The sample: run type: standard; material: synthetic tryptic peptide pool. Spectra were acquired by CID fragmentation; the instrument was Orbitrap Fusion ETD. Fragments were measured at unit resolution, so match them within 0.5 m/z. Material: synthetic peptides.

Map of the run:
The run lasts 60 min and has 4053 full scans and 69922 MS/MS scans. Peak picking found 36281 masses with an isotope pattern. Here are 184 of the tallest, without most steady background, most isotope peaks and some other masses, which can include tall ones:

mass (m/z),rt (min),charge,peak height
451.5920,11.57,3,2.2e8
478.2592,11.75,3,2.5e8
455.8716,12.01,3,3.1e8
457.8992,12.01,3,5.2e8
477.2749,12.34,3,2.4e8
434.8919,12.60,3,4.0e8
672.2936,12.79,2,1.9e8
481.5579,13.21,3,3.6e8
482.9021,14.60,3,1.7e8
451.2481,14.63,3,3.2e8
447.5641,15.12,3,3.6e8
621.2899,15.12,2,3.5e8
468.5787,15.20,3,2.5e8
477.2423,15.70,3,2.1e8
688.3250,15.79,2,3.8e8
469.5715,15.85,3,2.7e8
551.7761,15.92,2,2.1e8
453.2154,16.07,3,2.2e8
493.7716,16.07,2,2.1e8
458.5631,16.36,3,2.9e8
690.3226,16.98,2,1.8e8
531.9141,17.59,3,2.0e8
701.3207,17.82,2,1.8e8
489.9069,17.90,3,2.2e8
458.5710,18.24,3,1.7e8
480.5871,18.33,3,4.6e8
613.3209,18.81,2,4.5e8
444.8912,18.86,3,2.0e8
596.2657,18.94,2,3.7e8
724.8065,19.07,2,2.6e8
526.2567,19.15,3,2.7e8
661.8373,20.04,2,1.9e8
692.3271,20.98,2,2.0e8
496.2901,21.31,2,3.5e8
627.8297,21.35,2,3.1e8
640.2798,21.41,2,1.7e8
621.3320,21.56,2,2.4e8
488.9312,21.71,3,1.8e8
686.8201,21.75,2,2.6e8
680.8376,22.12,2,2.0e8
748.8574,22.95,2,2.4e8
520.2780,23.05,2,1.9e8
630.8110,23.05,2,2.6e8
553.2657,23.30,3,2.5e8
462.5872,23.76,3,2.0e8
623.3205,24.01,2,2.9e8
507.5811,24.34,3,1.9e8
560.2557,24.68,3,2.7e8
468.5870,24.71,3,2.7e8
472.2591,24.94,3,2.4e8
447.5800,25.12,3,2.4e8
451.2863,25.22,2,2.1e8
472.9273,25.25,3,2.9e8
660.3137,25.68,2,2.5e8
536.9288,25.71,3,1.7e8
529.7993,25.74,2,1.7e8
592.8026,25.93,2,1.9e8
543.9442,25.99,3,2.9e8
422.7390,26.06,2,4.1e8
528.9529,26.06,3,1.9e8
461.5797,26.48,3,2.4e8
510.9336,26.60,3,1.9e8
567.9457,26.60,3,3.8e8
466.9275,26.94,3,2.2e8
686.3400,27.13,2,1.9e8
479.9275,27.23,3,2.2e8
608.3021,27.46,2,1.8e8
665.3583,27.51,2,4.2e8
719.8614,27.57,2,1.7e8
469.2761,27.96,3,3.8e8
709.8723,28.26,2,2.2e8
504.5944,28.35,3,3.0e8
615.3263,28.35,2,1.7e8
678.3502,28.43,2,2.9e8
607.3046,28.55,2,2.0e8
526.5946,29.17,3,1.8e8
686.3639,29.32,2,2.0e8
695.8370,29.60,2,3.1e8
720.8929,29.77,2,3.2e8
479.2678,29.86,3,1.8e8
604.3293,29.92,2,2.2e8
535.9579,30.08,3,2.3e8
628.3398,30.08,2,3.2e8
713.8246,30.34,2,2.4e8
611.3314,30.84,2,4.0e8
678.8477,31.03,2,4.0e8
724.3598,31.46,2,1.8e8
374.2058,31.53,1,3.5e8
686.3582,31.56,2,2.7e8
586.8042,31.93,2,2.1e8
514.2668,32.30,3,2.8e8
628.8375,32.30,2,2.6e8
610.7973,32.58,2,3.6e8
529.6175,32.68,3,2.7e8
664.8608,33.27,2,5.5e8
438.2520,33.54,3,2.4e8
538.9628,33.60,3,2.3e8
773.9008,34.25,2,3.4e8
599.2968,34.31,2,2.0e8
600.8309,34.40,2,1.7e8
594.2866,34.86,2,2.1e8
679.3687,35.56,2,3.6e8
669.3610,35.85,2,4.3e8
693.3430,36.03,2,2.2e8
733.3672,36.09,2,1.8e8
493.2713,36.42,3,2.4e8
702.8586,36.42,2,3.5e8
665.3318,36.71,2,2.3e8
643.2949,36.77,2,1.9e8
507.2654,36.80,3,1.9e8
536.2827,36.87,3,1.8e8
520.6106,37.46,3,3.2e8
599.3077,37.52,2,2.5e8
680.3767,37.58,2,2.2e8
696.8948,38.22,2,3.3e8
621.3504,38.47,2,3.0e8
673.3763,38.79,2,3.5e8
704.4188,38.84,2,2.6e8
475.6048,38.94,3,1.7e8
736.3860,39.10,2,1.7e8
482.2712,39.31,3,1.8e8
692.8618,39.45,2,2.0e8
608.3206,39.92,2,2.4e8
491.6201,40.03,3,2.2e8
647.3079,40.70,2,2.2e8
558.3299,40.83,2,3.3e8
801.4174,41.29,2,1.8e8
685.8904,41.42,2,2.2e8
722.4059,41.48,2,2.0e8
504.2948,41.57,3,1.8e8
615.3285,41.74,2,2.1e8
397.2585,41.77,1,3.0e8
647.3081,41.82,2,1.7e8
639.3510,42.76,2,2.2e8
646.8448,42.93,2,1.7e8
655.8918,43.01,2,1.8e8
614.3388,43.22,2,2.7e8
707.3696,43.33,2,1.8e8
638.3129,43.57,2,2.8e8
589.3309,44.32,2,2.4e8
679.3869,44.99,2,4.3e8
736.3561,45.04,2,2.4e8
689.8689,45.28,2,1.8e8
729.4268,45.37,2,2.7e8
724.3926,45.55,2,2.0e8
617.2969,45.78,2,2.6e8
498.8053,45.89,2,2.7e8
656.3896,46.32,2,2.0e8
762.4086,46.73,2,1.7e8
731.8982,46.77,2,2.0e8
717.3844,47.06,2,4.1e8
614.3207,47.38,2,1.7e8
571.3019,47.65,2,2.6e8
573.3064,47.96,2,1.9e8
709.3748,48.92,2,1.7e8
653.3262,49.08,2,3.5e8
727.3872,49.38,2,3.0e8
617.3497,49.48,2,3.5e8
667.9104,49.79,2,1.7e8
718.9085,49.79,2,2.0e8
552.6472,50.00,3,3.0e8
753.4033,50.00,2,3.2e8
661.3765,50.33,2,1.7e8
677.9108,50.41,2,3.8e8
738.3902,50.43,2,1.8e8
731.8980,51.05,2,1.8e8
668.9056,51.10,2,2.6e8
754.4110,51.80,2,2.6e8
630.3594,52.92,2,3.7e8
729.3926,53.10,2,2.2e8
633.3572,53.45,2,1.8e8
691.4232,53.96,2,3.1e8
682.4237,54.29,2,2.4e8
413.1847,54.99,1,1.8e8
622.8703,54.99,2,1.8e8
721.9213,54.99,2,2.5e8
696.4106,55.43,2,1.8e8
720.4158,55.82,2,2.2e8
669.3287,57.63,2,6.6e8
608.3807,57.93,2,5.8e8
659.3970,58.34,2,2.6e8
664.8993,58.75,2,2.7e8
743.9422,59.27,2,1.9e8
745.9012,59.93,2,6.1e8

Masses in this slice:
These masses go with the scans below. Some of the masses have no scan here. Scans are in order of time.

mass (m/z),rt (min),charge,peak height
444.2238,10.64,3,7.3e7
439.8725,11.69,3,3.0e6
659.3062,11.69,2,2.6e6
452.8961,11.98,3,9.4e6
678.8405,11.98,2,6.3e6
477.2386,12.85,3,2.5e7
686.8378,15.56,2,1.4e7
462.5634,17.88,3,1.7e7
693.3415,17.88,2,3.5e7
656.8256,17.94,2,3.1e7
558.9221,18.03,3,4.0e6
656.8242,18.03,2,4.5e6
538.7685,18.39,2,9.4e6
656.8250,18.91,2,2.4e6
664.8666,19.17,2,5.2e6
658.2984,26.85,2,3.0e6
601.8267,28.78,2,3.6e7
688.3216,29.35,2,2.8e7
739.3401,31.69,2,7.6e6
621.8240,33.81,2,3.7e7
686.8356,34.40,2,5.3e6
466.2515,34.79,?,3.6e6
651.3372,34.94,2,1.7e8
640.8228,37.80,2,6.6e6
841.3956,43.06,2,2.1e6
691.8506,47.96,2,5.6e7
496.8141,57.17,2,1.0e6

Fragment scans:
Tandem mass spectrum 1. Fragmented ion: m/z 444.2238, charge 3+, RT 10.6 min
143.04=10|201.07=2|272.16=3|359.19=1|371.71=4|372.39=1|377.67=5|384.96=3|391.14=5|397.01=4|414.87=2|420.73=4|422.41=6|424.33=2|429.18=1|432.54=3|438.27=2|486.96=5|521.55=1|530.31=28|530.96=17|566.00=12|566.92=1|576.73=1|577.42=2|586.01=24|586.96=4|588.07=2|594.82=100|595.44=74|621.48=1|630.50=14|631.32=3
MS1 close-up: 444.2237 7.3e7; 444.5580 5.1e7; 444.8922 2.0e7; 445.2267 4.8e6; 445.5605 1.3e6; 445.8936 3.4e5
Sequence: AAESETPGKSPEK
Estimated probability: 99%
Peak labels: [(143.04, "b2"), (272.16, "b3"), (371.71, "y7^2+"), (397.01, "y11^3+"), (420.73, "y12^3+"), (422.41, "y8^2+"), (486.96, "y9^2+"), (530.31, "y10^2+"), (586.01, "y11-H2O^2+"), (594.82, "y11^2+"), (630.50, "y12^2+")]

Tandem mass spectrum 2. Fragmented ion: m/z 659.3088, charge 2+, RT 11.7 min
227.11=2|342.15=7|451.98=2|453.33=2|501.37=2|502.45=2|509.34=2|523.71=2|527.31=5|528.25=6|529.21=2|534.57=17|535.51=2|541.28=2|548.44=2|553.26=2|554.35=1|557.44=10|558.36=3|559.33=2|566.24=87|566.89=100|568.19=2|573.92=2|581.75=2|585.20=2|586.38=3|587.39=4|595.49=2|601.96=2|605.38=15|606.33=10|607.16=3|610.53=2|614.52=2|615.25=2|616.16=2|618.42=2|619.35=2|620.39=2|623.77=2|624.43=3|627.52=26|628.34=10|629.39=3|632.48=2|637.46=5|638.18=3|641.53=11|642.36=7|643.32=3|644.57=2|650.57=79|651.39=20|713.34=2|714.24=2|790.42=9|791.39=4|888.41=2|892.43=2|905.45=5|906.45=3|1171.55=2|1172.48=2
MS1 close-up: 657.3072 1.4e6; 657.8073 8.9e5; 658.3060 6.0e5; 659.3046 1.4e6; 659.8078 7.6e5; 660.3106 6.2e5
Sequence: ADPEDGKPVM(ox)DK
Estimated probability: 99%
Peak labels: [(453.33, "y8^2+"), (528.25, "b5"), (529.21, "b5 13C"), (566.24, "y10^2+"), (585.20, "b6"), (587.39, "y5-H2O"), (605.38, "y5"), (623.77, "y11^2+"), (650.57, "p-H2O^2+"), (713.34, "b7"), (790.42, "y7"), (791.39, "y7 13C"), (892.43, "b9-NH3"), (905.45, "y8"), (906.45, "y8 13C"), (1171.55, "b11"), (1172.48, "b11 13C")]

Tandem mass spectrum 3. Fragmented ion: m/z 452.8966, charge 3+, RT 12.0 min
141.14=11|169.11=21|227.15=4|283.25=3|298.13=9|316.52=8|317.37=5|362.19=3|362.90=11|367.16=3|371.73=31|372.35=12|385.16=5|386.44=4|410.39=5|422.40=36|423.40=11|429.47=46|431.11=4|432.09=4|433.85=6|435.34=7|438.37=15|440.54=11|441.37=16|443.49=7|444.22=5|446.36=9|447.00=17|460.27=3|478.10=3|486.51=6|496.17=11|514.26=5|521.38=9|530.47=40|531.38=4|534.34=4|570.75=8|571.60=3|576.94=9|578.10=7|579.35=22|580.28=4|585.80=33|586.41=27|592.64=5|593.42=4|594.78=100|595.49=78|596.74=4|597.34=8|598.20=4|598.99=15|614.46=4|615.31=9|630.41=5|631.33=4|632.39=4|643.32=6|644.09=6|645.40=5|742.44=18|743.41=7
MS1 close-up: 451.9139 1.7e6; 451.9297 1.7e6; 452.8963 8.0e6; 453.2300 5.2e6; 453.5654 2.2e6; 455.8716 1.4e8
Against scan 1, the neutral mass is about 26.02 Da heavier. Recurring here: that scan's y7^2+, y8^2+, y10^2+, y11^2+ and y12^2+. Shifted by that mass: scan 1's b2 to 169.11, b3 to 298.13.
Sequence: (+26)-AAESETPGKSPEK
Estimated probability: 85%
Close rivals: something unlisted 15%
Peak labels: [(141.14, "a2"), (169.11, "b2"), (298.13, "b3"), (362.90, "y7-H2O^2+"), (367.16, "b4-H2O"), (371.73, "y7^2+"), (422.40, "y8^2+"), (447.00, "p-H2O^3+"), (460.27, "y4"), (496.17, "b5-H2O"), (514.26, "b5"), (521.38, "y10-H2O^2+"), (530.47, "y10^2+"), (594.78, "y11^2+"), (615.31, "b6"), (630.41, "y12^2+"), (645.40, "y6"), (742.44, "y7"), (743.41, "y7 13C")]

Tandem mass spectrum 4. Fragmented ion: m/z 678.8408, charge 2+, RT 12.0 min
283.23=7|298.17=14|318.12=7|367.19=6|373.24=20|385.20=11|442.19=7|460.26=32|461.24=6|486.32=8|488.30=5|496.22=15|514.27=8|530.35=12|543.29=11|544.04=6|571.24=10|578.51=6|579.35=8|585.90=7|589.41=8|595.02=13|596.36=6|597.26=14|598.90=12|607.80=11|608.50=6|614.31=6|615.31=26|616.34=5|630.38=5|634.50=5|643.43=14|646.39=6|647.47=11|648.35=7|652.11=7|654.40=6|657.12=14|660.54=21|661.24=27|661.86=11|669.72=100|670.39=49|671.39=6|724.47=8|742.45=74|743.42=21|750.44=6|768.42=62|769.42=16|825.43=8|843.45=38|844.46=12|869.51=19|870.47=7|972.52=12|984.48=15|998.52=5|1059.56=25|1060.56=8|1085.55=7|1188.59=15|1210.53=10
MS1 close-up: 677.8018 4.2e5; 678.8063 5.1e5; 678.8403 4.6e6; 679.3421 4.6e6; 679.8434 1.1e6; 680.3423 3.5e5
Same neutral mass as scan 3, in a different charge state and at about the same time. Shared peaks include that scan's b3, b5, b6, y4, y7, y10^2+, y11^2+ and y12^2+.
Sequence: (+26)-AAESETPGKSPEK
Estimated probability: 85%
Close rivals: something unlisted 15%
Peak labels: [(298.17, "b3"), (367.19, "b4-H2O"), (373.24, "y3"), (385.20, "b4"), (442.19, "y4-H2O"), (460.26, "y4"), (461.24, "y4 13C"), (486.32, "a5"), (496.22, "b5-H2O"), (514.27, "b5"), (530.35, "y10^2+"), (571.24, "y5-NH3"), (595.02, "y11^2+"), (597.26, "b6-H2O"), (615.31, "b6"), (616.34, "b6 13C"), (630.38, "y12^2+"), (669.72, "p-H2O^2+"), (724.47, "y7-H2O"), (742.45, "y7"), (743.42, "y7 13C"), (825.43, "y8-H2O"), (843.45, "y8"), (844.46, "y8 13C"), (972.52, "y9"), (984.48, "b10"), (1059.56, "y10"), (1060.56, "y10 13C"), (1188.59, "y11"), (1210.53, "b12")]

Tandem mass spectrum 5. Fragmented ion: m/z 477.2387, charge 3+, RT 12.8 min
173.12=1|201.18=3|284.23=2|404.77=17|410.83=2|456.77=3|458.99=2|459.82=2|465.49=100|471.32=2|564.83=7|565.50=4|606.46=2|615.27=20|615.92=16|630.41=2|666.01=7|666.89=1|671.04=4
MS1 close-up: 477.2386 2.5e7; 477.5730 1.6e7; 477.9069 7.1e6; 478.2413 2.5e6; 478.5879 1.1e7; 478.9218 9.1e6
Sequence: VTTPDTSTTQHNK
Estimated probability: 90%
Peak labels: [(201.18, "b2"), (404.77, "y11-H2O^3+"), (564.83, "y10^2+"), (615.27, "b6 or y11^2+"), (666.01, "y12^2+")]

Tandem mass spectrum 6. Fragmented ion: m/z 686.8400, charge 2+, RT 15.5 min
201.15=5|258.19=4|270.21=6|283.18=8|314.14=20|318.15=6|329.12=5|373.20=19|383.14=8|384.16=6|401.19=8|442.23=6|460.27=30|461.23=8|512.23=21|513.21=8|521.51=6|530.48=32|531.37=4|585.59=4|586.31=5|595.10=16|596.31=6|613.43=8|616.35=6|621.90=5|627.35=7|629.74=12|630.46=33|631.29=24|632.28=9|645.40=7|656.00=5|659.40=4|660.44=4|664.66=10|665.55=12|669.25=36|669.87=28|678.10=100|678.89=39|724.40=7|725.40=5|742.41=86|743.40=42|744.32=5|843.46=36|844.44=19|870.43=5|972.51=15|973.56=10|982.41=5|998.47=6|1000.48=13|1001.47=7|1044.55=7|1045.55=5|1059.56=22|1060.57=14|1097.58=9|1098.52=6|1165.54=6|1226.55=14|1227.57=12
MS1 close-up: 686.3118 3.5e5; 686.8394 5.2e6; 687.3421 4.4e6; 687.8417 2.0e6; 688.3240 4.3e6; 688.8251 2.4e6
Relative to scan 1, the neutral mass is about 42.02 Da heavier. Shared peaks include that scan's y10^2+, y11^2+ and y12^2+. Moved by the same mass: scan 1's b3 to 314.14.
Sequence: (ac)-AAESETPGKSPEK
Estimated probability: 90%
Peak labels: [(258.19, "y2-H2O"), (314.14, "b3"), (373.20, "y3"), (383.14, "b4-H2O"), (401.19, "b4"), (442.23, "y4-H2O"), (460.27, "y4"), (461.23, "y4 13C"), (512.23, "b5-H2O"), (530.48, "y10^2+"), (595.10, "y11^2+"), (627.35, "y6-H2O"), (630.46, "y12^2+"), (631.29, "b6"), (632.28, "b6 13C"), (645.40, "y6"), (678.10, "p-H2O^2+"), (724.40, "y7-H2O"), (742.41, "y7"), (743.40, "y7 13C"), (843.46, "y8"), (844.44, "y8 13C"), (972.51, "y9"), (973.56, "y9 13C"), (982.41, "b10-H2O"), (1000.48, "b10"), (1001.47, "b10 13C"), (1059.56, "y10"), (1060.57, "y10 13C"), (1097.58, "b11"), (1098.52, "b11 13C"), (1226.55, "b12"), (1227.57, "b12 13C")]

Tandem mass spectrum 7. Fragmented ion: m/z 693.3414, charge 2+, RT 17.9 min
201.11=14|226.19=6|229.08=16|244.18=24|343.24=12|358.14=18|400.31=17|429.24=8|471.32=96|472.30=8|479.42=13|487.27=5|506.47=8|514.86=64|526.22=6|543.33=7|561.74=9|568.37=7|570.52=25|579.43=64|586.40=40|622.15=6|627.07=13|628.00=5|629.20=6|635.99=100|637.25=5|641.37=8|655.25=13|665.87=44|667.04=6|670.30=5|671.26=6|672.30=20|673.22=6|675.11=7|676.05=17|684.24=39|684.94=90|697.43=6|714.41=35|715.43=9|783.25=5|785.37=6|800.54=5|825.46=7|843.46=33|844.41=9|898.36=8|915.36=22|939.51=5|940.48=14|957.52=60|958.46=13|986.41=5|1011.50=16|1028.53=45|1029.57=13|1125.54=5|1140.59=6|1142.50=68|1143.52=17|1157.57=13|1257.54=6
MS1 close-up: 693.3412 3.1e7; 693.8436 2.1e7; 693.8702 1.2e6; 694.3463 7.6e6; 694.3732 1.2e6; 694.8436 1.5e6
Sequence: DLEANEQDARPK
Estimated probability: 99%
Peak labels: [(201.11, "a2"), (226.19, "y2-H2O"), (229.08, "b2"), (244.18, "y2"), (358.14, "b3"), (400.31, "y3"), (429.24, "b4"), (471.32, "y4"), (472.30, "y4 13C"), (479.42, "y8^2+"), (514.86, "y9^2+"), (526.22, "b5-NH3"), (543.33, "b5"), (568.37, "y5-H2O"), (570.52, "y10-H2O^2+"), (579.43, "y10^2+"), (586.40, "y5"), (627.07, "y11-H2O^2+"), (635.99, "y11^2+"), (655.25, "b6-NH3"), (672.30, "b6"), (673.22, "b6 13C"), (684.24, "p-H2O^2+"), (697.43, "y6-NH3"), (714.41, "y6"), (715.43, "y6 13C"), (783.25, "b7-NH3"), (800.54, "b7"), (825.46, "y7-H2O"), (843.46, "y7"), (844.41, "y7 13C"), (898.36, "b8-NH3"), (915.36, "b8"), (939.51, "y8-H2O"), (940.48, "y8-NH3"), (957.52, "y8"), (958.46, "y8 13C"), (986.41, "b9"), (1011.50, "y9-NH3"), (1028.53, "y9"), (1029.57, "y9 13C"), (1125.54, "b10-NH3"), (1140.59, "y10-NH3"), (1142.50, "b10"), (1143.52, "b10 13C"), (1157.57, "y10")]

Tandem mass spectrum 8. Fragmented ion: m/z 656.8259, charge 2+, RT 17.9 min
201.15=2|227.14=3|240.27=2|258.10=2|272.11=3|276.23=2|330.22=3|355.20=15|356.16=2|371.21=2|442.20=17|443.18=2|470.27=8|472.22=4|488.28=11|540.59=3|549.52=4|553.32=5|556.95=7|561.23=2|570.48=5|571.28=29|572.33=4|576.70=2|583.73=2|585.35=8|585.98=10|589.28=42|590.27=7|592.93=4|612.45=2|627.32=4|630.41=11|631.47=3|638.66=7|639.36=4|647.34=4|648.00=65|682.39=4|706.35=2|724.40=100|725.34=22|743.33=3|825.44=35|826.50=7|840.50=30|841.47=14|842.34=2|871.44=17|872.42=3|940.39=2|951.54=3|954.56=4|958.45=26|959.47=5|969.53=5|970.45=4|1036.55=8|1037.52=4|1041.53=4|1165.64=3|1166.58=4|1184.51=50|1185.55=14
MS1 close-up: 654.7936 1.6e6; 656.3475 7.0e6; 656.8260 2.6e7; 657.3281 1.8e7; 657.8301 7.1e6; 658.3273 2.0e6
Sequence: no reliable match

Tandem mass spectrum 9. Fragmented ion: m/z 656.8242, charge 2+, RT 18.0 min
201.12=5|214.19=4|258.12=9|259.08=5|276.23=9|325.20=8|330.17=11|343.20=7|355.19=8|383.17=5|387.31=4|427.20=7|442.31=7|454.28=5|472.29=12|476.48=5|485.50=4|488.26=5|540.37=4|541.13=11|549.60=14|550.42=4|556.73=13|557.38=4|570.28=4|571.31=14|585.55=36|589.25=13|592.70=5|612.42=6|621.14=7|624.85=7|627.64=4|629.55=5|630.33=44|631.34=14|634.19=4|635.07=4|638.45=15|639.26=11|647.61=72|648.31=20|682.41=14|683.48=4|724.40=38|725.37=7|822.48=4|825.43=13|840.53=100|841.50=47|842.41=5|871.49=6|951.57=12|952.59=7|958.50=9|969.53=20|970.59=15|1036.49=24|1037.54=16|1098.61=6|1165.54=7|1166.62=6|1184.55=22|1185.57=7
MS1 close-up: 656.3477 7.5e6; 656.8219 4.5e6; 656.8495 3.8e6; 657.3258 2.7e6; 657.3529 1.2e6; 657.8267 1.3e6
Sequence: not identified

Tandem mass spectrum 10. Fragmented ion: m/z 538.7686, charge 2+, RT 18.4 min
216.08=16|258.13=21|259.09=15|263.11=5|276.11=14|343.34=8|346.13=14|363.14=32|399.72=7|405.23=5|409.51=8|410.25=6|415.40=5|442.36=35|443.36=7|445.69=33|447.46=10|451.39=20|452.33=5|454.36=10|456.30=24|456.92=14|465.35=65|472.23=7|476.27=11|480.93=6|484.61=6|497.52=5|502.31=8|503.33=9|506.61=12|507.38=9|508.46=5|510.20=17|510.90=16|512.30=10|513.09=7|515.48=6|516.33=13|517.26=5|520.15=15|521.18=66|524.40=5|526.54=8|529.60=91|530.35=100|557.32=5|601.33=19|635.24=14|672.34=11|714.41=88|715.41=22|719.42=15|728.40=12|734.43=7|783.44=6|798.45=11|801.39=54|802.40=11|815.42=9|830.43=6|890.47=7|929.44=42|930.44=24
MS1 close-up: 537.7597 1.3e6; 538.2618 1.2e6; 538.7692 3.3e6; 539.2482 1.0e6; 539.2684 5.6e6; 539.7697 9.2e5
Sequence: VSREELSQE
Estimated probability: 99%
Peak labels: [(258.13, "y2-H2O"), (276.11, "y2"), (343.34, "b3"), (346.13, "y3-NH3"), (363.14, "y3"), (445.69, "y7^2+"), (465.35, "b8^2+"), (472.23, "b4"), (476.27, "y4"), (529.60, "p-H2O^2+"), (601.33, "b5"), (714.41, "b6"), (715.41, "b6 13C"), (734.43, "y6"), (783.44, "b7-H2O"), (801.39, "b7"), (802.40, "b7 13C"), (890.47, "y7"), (929.44, "b8"), (930.44, "b8 13C")]

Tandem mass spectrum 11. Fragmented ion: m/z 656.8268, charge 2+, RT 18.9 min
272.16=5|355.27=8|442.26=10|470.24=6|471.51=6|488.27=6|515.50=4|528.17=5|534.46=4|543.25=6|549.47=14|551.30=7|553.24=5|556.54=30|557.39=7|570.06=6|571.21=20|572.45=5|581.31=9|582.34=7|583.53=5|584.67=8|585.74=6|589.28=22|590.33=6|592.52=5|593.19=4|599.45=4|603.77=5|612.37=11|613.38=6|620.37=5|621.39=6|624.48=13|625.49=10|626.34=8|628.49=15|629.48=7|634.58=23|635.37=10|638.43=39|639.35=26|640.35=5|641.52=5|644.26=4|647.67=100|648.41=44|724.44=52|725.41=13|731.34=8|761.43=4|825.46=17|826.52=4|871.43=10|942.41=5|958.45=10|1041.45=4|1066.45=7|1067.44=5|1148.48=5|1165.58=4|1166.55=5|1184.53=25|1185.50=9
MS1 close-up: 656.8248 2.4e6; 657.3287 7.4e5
Sequence: no confident match

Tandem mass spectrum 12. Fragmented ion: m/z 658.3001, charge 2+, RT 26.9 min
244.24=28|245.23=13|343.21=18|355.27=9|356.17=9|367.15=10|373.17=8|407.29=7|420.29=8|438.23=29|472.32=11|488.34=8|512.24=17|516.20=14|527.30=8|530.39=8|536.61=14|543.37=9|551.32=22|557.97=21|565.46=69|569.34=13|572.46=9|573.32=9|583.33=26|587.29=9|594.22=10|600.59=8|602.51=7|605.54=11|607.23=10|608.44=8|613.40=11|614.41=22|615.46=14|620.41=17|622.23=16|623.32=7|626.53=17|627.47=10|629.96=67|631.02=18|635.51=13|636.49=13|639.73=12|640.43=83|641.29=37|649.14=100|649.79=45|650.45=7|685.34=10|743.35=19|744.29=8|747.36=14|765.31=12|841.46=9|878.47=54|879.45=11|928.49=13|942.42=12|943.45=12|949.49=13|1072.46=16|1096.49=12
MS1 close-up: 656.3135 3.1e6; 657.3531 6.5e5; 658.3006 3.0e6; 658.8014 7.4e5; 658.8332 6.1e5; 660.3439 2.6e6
Sequence: DKFTDSAIAM(ox)NS
Estimated probability: 99%
Peak labels: [(244.24, "b2"), (367.15, "y3"), (373.17, "b3-H2O"), (420.29, "y4-H2O"), (438.23, "y4"), (551.32, "y5"), (607.23, "b5"), (622.23, "y6"), (623.32, "y6 13C"), (649.14, "p-H2O^2+"), (747.36, "b7-H2O"), (765.31, "b7"), (878.47, "b8"), (879.45, "b8 13C"), (949.49, "b9"), (1072.46, "y10"), (1096.49, "b10")]

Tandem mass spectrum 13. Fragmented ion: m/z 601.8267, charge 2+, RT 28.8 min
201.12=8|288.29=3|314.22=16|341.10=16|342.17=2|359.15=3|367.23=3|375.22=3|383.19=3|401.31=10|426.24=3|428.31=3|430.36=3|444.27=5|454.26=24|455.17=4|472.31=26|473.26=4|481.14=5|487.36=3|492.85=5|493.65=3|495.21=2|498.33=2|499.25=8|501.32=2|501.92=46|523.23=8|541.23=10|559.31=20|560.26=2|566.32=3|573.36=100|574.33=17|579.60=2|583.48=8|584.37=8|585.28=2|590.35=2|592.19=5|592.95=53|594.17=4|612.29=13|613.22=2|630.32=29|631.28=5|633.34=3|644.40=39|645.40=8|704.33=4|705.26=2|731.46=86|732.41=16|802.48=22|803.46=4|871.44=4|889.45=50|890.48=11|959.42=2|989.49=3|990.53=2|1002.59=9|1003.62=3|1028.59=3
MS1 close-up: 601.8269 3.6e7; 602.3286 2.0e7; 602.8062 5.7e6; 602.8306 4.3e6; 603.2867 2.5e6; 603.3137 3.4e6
Sequence: AEISASAPTSLR
Estimated probability: 99%
Peak labels: [(201.12, "b2"), (288.29, "y2"), (314.22, "b3"), (375.22, "y3"), (383.19, "b4-H2O"), (401.31, "b4"), (444.27, "a5"), (454.26, "b5-H2O"), (455.17, "b5-H2O 13C"), (472.31, "b5"), (473.26, "b5 13C"), (501.92, "y10^2+"), (541.23, "b6-H2O"), (559.31, "b6"), (560.26, "b6 13C"), (566.32, "y11^2+"), (573.36, "y5"), (574.33, "y5 13C"), (592.95, "p-H2O^2+"), (612.29, "b7-H2O"), (613.22, "b7-H2O 13C"), (630.32, "b7"), (631.28, "b7 13C"), (644.40, "y6"), (645.40, "y6 13C"), (731.46, "y7"), (732.41, "y7 13C"), (802.48, "y8"), (803.46, "y8 13C"), (871.44, "y9-H2O"), (889.45, "y9"), (890.48, "y9 13C"), (1002.59, "y10"), (1003.62, "y10 13C"), (1028.59, "b11")]

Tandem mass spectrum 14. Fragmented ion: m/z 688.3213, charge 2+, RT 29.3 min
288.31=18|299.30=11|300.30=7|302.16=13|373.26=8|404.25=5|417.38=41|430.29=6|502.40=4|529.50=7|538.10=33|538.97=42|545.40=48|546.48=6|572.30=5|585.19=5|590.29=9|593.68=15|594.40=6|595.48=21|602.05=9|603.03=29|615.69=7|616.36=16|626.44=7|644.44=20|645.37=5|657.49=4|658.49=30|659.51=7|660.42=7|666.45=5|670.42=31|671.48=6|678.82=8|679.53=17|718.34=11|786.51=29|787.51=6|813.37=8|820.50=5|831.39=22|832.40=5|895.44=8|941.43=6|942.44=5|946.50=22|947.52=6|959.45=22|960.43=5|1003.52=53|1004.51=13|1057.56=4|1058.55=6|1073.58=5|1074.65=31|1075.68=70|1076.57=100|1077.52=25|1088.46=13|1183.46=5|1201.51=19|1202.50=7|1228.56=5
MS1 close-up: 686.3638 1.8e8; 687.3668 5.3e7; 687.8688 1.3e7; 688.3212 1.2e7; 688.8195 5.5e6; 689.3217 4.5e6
Sequence: ADDAGC(cam)QLQELR
Estimated probability: 99%
Peak labels: [(288.31, "y2"), (302.16, "b3"), (373.26, "b4"), (417.38, "y3"), (430.29, "b5"), (502.40, "y8^2+"), (538.10, "y9^2+"), (545.40, "y4"), (546.48, "y4 13C"), (572.30, "b6-H2O"), (590.29, "b6"), (595.48, "y10^2+"), (658.49, "y5"), (659.51, "y5 13C"), (679.53, "p-H2O^2+"), (718.34, "b7"), (786.51, "y6"), (787.51, "y6 13C"), (813.37, "b8-H2O"), (831.39, "b8"), (832.40, "b8 13C"), (941.43, "b9-H2O"), (946.50, "y7"), (947.52, "y7 13C"), (959.45, "b9"), (960.43, "b9 13C"), (1003.52, "y8"), (1004.51, "y8 13C"), (1057.56, "y9-NH3"), (1074.65, "y9"), (1088.46, "b10"), (1183.46, "b11-H2O"), (1201.51, "b11"), (1202.50, "b11 13C")]

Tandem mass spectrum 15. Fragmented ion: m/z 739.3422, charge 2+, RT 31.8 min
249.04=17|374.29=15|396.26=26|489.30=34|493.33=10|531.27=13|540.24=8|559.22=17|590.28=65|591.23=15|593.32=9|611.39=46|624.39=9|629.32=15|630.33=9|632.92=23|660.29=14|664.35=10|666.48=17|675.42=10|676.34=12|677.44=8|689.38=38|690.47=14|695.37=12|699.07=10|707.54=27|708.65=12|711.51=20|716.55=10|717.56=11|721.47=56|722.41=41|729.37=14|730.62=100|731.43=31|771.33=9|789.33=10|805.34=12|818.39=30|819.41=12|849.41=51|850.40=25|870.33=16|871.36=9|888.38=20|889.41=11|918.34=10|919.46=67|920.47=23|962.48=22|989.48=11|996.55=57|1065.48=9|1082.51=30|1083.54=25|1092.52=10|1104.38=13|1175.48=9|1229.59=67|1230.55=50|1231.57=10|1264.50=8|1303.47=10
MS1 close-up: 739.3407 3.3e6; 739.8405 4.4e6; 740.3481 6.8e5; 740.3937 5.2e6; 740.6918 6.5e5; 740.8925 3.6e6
Sequence: TM(ox)FYTEVTDAQR
Estimated probability: 99%
Peak labels: [(249.04, "b2"), (374.29, "y3"), (396.26, "b3"), (489.30, "y4"), (531.27, "a4"), (559.22, "b4"), (590.28, "y5"), (591.23, "y5 13C"), (660.29, "b5"), (689.38, "y6"), (690.47, "y6 13C"), (730.62, "p-H2O^2+"), (771.33, "b6-H2O"), (789.33, "b6"), (818.39, "y7"), (819.41, "y7 13C"), (870.33, "b7-H2O"), (871.36, "b7-H2O 13C"), (888.38, "b7"), (889.41, "b7 13C"), (919.46, "y8"), (920.47, "y8 13C"), (989.48, "b8"), (1065.48, "y9-NH3"), (1082.51, "y9"), (1083.54, "y9 13C"), (1104.38, "b9"), (1175.48, "b10"), (1229.59, "y10"), (1230.55, "y10 13C"), (1303.47, "b11")]

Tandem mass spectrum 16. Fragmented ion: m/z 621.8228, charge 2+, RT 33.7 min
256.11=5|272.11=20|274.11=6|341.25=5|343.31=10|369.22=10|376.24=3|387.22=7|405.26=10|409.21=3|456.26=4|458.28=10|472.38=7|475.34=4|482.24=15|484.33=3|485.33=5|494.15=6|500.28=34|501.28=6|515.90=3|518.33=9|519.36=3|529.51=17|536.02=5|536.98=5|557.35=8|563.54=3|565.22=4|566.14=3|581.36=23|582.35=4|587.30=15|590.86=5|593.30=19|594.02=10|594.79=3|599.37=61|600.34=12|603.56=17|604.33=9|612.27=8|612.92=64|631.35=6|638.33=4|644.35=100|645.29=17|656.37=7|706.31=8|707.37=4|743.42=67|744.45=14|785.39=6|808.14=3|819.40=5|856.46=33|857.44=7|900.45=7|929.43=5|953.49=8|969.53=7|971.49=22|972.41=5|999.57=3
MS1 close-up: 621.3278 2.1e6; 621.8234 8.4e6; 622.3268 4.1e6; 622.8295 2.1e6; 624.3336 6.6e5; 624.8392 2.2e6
Sequence: DGTLLVGEDAPR
Estimated probability: 99%
Peak labels: [(256.11, "b3-H2O"), (272.11, "y2"), (274.11, "b3"), (343.31, "y3"), (369.22, "b4-H2O"), (387.22, "b4"), (458.28, "y4"), (472.38, "a5"), (482.24, "b5-H2O"), (485.33, "y9^2+"), (500.28, "b5"), (501.28, "b5 13C"), (581.36, "b6-H2O"), (582.35, "b6-H2O 13C"), (587.30, "y5"), (599.37, "b6"), (600.34, "b6 13C"), (612.92, "p-H2O^2+"), (638.33, "b7-H2O"), (644.35, "y6"), (645.29, "y6 13C"), (656.37, "b7"), (743.42, "y7"), (744.45, "y7 13C"), (785.39, "b8"), (856.46, "y8"), (857.44, "y8 13C"), (900.45, "b9"), (953.49, "b10-H2O"), (969.53, "y9"), (971.49, "b10"), (972.41, "b10 13C")]

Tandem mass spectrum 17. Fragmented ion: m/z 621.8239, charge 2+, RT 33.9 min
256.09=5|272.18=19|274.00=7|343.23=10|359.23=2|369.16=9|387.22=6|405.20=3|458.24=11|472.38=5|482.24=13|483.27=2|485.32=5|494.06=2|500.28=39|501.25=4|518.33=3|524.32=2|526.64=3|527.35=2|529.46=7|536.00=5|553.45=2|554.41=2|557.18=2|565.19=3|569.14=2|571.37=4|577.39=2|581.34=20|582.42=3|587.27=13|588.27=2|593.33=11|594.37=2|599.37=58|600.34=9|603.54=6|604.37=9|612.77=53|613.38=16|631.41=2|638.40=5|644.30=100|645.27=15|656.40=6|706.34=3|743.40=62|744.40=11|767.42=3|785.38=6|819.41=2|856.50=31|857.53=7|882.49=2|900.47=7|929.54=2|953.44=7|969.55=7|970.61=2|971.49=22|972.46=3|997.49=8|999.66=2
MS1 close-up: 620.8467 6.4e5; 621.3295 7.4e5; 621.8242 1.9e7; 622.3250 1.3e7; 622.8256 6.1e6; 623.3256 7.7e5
Same precursor as scan 16 and at about the same time. Shared peaks include scan 16's y3, y4, y5, y6, y7, y8, y9 and y9^2+.
Sequence: DGTLLVGEDAPR
Estimated probability: 99%
Peak labels: [(256.09, "b3-H2O"), (272.18, "y2"), (343.23, "y3"), (359.23, "a4"), (369.16, "b4-H2O"), (387.22, "b4"), (458.24, "y4"), (472.38, "a5"), (482.24, "b5-H2O"), (485.32, "y9^2+"), (500.28, "b5"), (501.25, "b5 13C"), (571.37, "a6"), (581.34, "b6-H2O"), (582.42, "b6-H2O 13C"), (587.27, "y5"), (588.27, "y5 13C"), (599.37, "b6"), (600.34, "b6 13C"), (612.77, "p-H2O^2+"), (638.40, "b7-H2O"), (644.30, "y6"), (645.27, "y6 13C"), (656.40, "b7"), (743.40, "y7"), (744.40, "y7 13C"), (767.42, "b8-H2O"), (785.38, "b8"), (856.50, "y8"), (857.53, "y8 13C"), (882.49, "b9-H2O"), (900.47, "b9"), (953.44, "b10-H2O"), (969.55, "y9"), (970.61, "y9 13C"), (971.49, "b10"), (972.46, "b10 13C")]

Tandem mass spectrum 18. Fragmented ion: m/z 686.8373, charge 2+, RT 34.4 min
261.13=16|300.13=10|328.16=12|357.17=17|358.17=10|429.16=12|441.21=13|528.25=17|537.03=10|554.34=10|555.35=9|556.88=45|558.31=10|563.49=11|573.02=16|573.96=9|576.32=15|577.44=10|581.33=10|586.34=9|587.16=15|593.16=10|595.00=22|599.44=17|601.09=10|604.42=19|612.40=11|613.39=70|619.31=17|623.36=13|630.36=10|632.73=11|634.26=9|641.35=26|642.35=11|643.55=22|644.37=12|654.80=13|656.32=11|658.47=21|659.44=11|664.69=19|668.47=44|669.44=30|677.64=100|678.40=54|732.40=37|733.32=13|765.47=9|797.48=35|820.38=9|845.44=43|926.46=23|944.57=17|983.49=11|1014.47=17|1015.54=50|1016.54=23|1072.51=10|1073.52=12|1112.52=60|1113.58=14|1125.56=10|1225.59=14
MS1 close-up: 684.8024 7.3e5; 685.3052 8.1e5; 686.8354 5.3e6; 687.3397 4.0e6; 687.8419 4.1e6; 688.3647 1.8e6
Sequence: SPDEVLREGELE
Estimated probability: 99%
Peak labels: [(261.13, "y2"), (300.13, "b3"), (429.16, "b4"), (528.25, "b5"), (556.88, "b10^2+"), (576.32, "y5"), (595.00, "y10^2+"), (613.39, "b11^2+"), (623.36, "b6-H2O"), (641.35, "b6"), (642.35, "b6 13C"), (643.55, "y11^2+"), (677.64, "p-H2O^2+"), (732.40, "y6"), (733.32, "y6 13C"), (797.48, "b7"), (845.44, "y7"), (926.46, "b8"), (944.57, "y8"), (983.49, "b9"), (1073.52, "y9"), (1112.52, "b10"), (1113.58, "b10 13C"), (1225.59, "b11")]

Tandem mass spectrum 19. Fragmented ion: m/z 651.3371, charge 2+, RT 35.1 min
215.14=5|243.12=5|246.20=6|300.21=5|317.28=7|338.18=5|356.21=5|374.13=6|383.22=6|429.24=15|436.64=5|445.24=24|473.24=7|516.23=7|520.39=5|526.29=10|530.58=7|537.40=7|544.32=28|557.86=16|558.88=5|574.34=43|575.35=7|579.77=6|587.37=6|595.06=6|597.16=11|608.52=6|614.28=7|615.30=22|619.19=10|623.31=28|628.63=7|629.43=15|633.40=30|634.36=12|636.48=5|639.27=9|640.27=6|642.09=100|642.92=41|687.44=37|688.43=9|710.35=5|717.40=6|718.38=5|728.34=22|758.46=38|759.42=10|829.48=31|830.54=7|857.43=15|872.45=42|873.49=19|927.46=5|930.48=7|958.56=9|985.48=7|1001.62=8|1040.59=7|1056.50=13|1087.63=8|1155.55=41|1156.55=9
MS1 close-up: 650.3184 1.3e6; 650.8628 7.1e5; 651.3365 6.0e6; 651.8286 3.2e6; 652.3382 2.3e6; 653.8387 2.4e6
Sequence: VDEEAALEQAVK
Estimated probability: 99%
Peak labels: [(215.14, "b2"), (246.20, "y2"), (300.21, "y3-NH3"), (317.28, "y3"), (445.24, "y4 or a4"), (473.24, "b4"), (516.23, "a5"), (526.29, "b5-H2O"), (544.32, "b5 or y10^2+"), (574.34, "y5"), (575.35, "y5 13C"), (587.37, "a6"), (615.30, "b6"), (642.09, "p-H2O^2+"), (687.44, "y6"), (688.43, "y6 13C"), (710.35, "b7-H2O"), (728.34, "b7"), (758.46, "y7"), (759.42, "y7 13C"), (829.48, "y8"), (830.54, "y8 13C"), (857.43, "b8"), (958.56, "y9"), (985.48, "b9"), (1056.50, "b10"), (1087.63, "y10"), (1155.55, "b11"), (1156.55, "b11 13C")]

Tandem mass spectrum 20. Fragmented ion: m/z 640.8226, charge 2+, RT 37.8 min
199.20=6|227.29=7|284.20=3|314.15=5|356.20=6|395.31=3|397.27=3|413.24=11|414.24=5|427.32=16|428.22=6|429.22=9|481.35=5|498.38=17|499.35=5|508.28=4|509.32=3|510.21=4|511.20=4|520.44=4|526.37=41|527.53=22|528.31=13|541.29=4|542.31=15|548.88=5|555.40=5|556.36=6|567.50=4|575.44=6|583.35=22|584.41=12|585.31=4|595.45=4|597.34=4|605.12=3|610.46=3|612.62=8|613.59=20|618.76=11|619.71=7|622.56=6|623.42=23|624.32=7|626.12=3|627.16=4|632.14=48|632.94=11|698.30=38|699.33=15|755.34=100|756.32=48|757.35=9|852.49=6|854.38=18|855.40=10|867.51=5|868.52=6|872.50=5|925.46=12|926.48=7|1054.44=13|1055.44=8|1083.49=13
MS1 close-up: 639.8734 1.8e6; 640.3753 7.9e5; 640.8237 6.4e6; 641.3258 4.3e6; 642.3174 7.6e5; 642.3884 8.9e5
Sequence: LLEAVGGPDC(cam)HL
Estimated probability: 99%
Peak labels: [(199.20, "a2"), (227.29, "b2"), (356.20, "b3"), (427.32, "b4"), (428.22, "b4 13C"), (429.22, "y3"), (498.38, "a5"), (508.28, "b5-H2O"), (526.37, "b5"), (555.40, "a6"), (583.35, "b6"), (632.14, "p-H2O^2+"), (698.30, "y6"), (699.33, "y6 13C"), (755.34, "y7"), (756.32, "y7 13C"), (852.49, "b9"), (854.38, "y8"), (855.40, "y8 13C"), (925.46, "y9"), (926.48, "y9 13C"), (1054.44, "y10"), (1055.44, "y10 13C")]

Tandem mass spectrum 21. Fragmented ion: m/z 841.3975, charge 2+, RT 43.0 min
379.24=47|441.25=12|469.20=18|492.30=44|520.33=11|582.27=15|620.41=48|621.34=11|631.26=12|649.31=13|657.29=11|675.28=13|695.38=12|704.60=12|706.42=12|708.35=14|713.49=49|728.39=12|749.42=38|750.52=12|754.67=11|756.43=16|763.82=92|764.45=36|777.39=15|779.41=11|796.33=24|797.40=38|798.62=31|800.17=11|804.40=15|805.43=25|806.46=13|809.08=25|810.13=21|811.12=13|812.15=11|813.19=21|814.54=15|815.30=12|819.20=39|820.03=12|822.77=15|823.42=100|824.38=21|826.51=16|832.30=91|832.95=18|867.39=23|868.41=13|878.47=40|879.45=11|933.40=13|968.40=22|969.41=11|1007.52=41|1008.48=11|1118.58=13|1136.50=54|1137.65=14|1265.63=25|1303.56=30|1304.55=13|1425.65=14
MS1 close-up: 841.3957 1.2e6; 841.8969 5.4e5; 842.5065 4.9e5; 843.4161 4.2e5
Sequence: (ac)-LTC(cam)EEEEEKIFGR
Estimated probability: 85%
Close rivals: something unlisted 15%
Peak labels: [(379.24, "y3"), (492.30, "y4"), (620.41, "y5"), (621.34, "y5 13C"), (657.29, "b5-H2O"), (675.28, "b5"), (713.49, "y11^2+"), (749.42, "y6"), (750.52, "y6 13C"), (763.82, "y12^2+"), (804.40, "b6"), (832.30, "p-H2O^2+"), (878.47, "y7"), (879.45, "y7 13C"), (933.40, "b7"), (1007.52, "y8"), (1008.48, "y8 13C"), (1118.58, "y9-H2O"), (1136.50, "y9"), (1137.65, "y9 13C"), (1265.63, "y10"), (1303.56, "b10"), (1304.55, "b10 13C"), (1425.65, "y11")]

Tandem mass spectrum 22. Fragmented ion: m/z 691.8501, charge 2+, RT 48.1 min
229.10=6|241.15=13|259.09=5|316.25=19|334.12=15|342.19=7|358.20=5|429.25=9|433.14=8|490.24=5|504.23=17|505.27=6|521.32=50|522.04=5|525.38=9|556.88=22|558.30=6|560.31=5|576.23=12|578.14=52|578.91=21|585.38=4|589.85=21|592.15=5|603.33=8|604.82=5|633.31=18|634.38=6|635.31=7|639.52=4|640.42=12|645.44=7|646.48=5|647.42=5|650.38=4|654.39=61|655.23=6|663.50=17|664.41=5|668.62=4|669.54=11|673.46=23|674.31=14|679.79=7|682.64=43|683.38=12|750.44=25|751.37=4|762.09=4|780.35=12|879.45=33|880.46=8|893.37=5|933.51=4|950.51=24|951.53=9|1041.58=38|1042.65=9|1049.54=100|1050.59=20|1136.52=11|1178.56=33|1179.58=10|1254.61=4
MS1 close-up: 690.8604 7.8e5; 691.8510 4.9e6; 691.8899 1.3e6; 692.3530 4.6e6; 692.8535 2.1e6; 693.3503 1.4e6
Sequence: FVDKLFEAVEEG
Estimated probability: 99%
Peak labels: [(229.10, "b2-H2O"), (334.12, "y3"), (433.14, "y4"), (490.24, "b4"), (504.23, "y5"), (505.27, "y5 13C"), (525.38, "b9^2+"), (585.38, "b5-H2O"), (589.85, "b10^2+"), (603.33, "b5"), (633.31, "y6"), (634.38, "y6 13C"), (654.39, "b11^2+"), (682.64, "p-H2O^2+"), (750.44, "b6"), (751.37, "b6 13C"), (780.35, "y7"), (879.45, "b7"), (880.46, "b7 13C"), (893.37, "y8"), (933.51, "b8-NH3"), (950.51, "b8"), (951.53, "b8 13C"), (1049.54, "b9"), (1050.59, "b9 13C"), (1136.52, "y10"), (1178.56, "b10"), (1179.58, "b10 13C")]

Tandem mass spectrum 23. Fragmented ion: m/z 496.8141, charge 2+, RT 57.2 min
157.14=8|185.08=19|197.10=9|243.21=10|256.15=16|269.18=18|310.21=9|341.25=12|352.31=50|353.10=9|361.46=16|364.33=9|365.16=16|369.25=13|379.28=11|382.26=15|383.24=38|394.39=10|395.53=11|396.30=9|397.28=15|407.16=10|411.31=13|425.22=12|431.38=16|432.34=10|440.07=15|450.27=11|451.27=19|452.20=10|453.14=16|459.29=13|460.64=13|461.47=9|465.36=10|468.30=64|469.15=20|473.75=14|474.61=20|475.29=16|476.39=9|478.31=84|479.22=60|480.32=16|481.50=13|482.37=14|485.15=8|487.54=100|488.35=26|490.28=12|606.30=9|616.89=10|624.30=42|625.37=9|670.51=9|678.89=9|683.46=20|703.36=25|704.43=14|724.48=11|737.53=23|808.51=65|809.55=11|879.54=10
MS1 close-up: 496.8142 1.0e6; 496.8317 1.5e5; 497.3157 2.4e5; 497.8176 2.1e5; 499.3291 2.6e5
Sequence: LAALELILH
Estimated probability: 99%
Peak labels: [(157.14, "a2"), (185.08, "b2"), (256.15, "b3"), (269.18, "y2"), (369.25, "b4"), (382.26, "y3"), (487.54, "p-H2O^2+"), (624.30, "y5"), (625.37, "y5 13C"), (724.48, "b7"), (737.53, "y6"), (808.51, "y7"), (809.55, "y7 13C"), (879.54, "y8")]

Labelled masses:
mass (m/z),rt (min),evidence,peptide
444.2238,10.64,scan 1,AAESETPGKSPEK
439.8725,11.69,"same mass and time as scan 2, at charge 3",ADPEDGKPVM(ox)DK
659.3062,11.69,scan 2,ADPEDGKPVM(ox)DK
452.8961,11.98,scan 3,(+26)-AAESETPGKSPEK
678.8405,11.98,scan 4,(+26)-AAESETPGKSPEK
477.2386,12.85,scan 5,VTTPDTSTTQHNK
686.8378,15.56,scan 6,(ac)-AAESETPGKSPEK
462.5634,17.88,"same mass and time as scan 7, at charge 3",DLEANEQDARPK
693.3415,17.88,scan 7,DLEANEQDARPK
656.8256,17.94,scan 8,unknown
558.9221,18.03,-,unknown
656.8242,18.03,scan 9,unknown
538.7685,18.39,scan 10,VSREELSQE
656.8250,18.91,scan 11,unknown
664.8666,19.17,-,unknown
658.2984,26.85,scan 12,DKFTDSAIAM(ox)NS
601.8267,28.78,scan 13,AEISASAPTSLR
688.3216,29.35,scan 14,ADDAGC(cam)QLQELR
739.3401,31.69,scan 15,TM(ox)FYTEVTDAQR
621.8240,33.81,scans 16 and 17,DGTLLVGEDAPR
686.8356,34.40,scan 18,SPDEVLREGELE
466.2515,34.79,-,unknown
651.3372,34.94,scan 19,VDEEAALEQAVK
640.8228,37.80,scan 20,LLEAVGGPDC(cam)HL
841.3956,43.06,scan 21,(ac)-LTC(cam)EEEEEKIFGR
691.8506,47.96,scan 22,FVDKLFEAVEEG
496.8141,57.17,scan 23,LAALELILH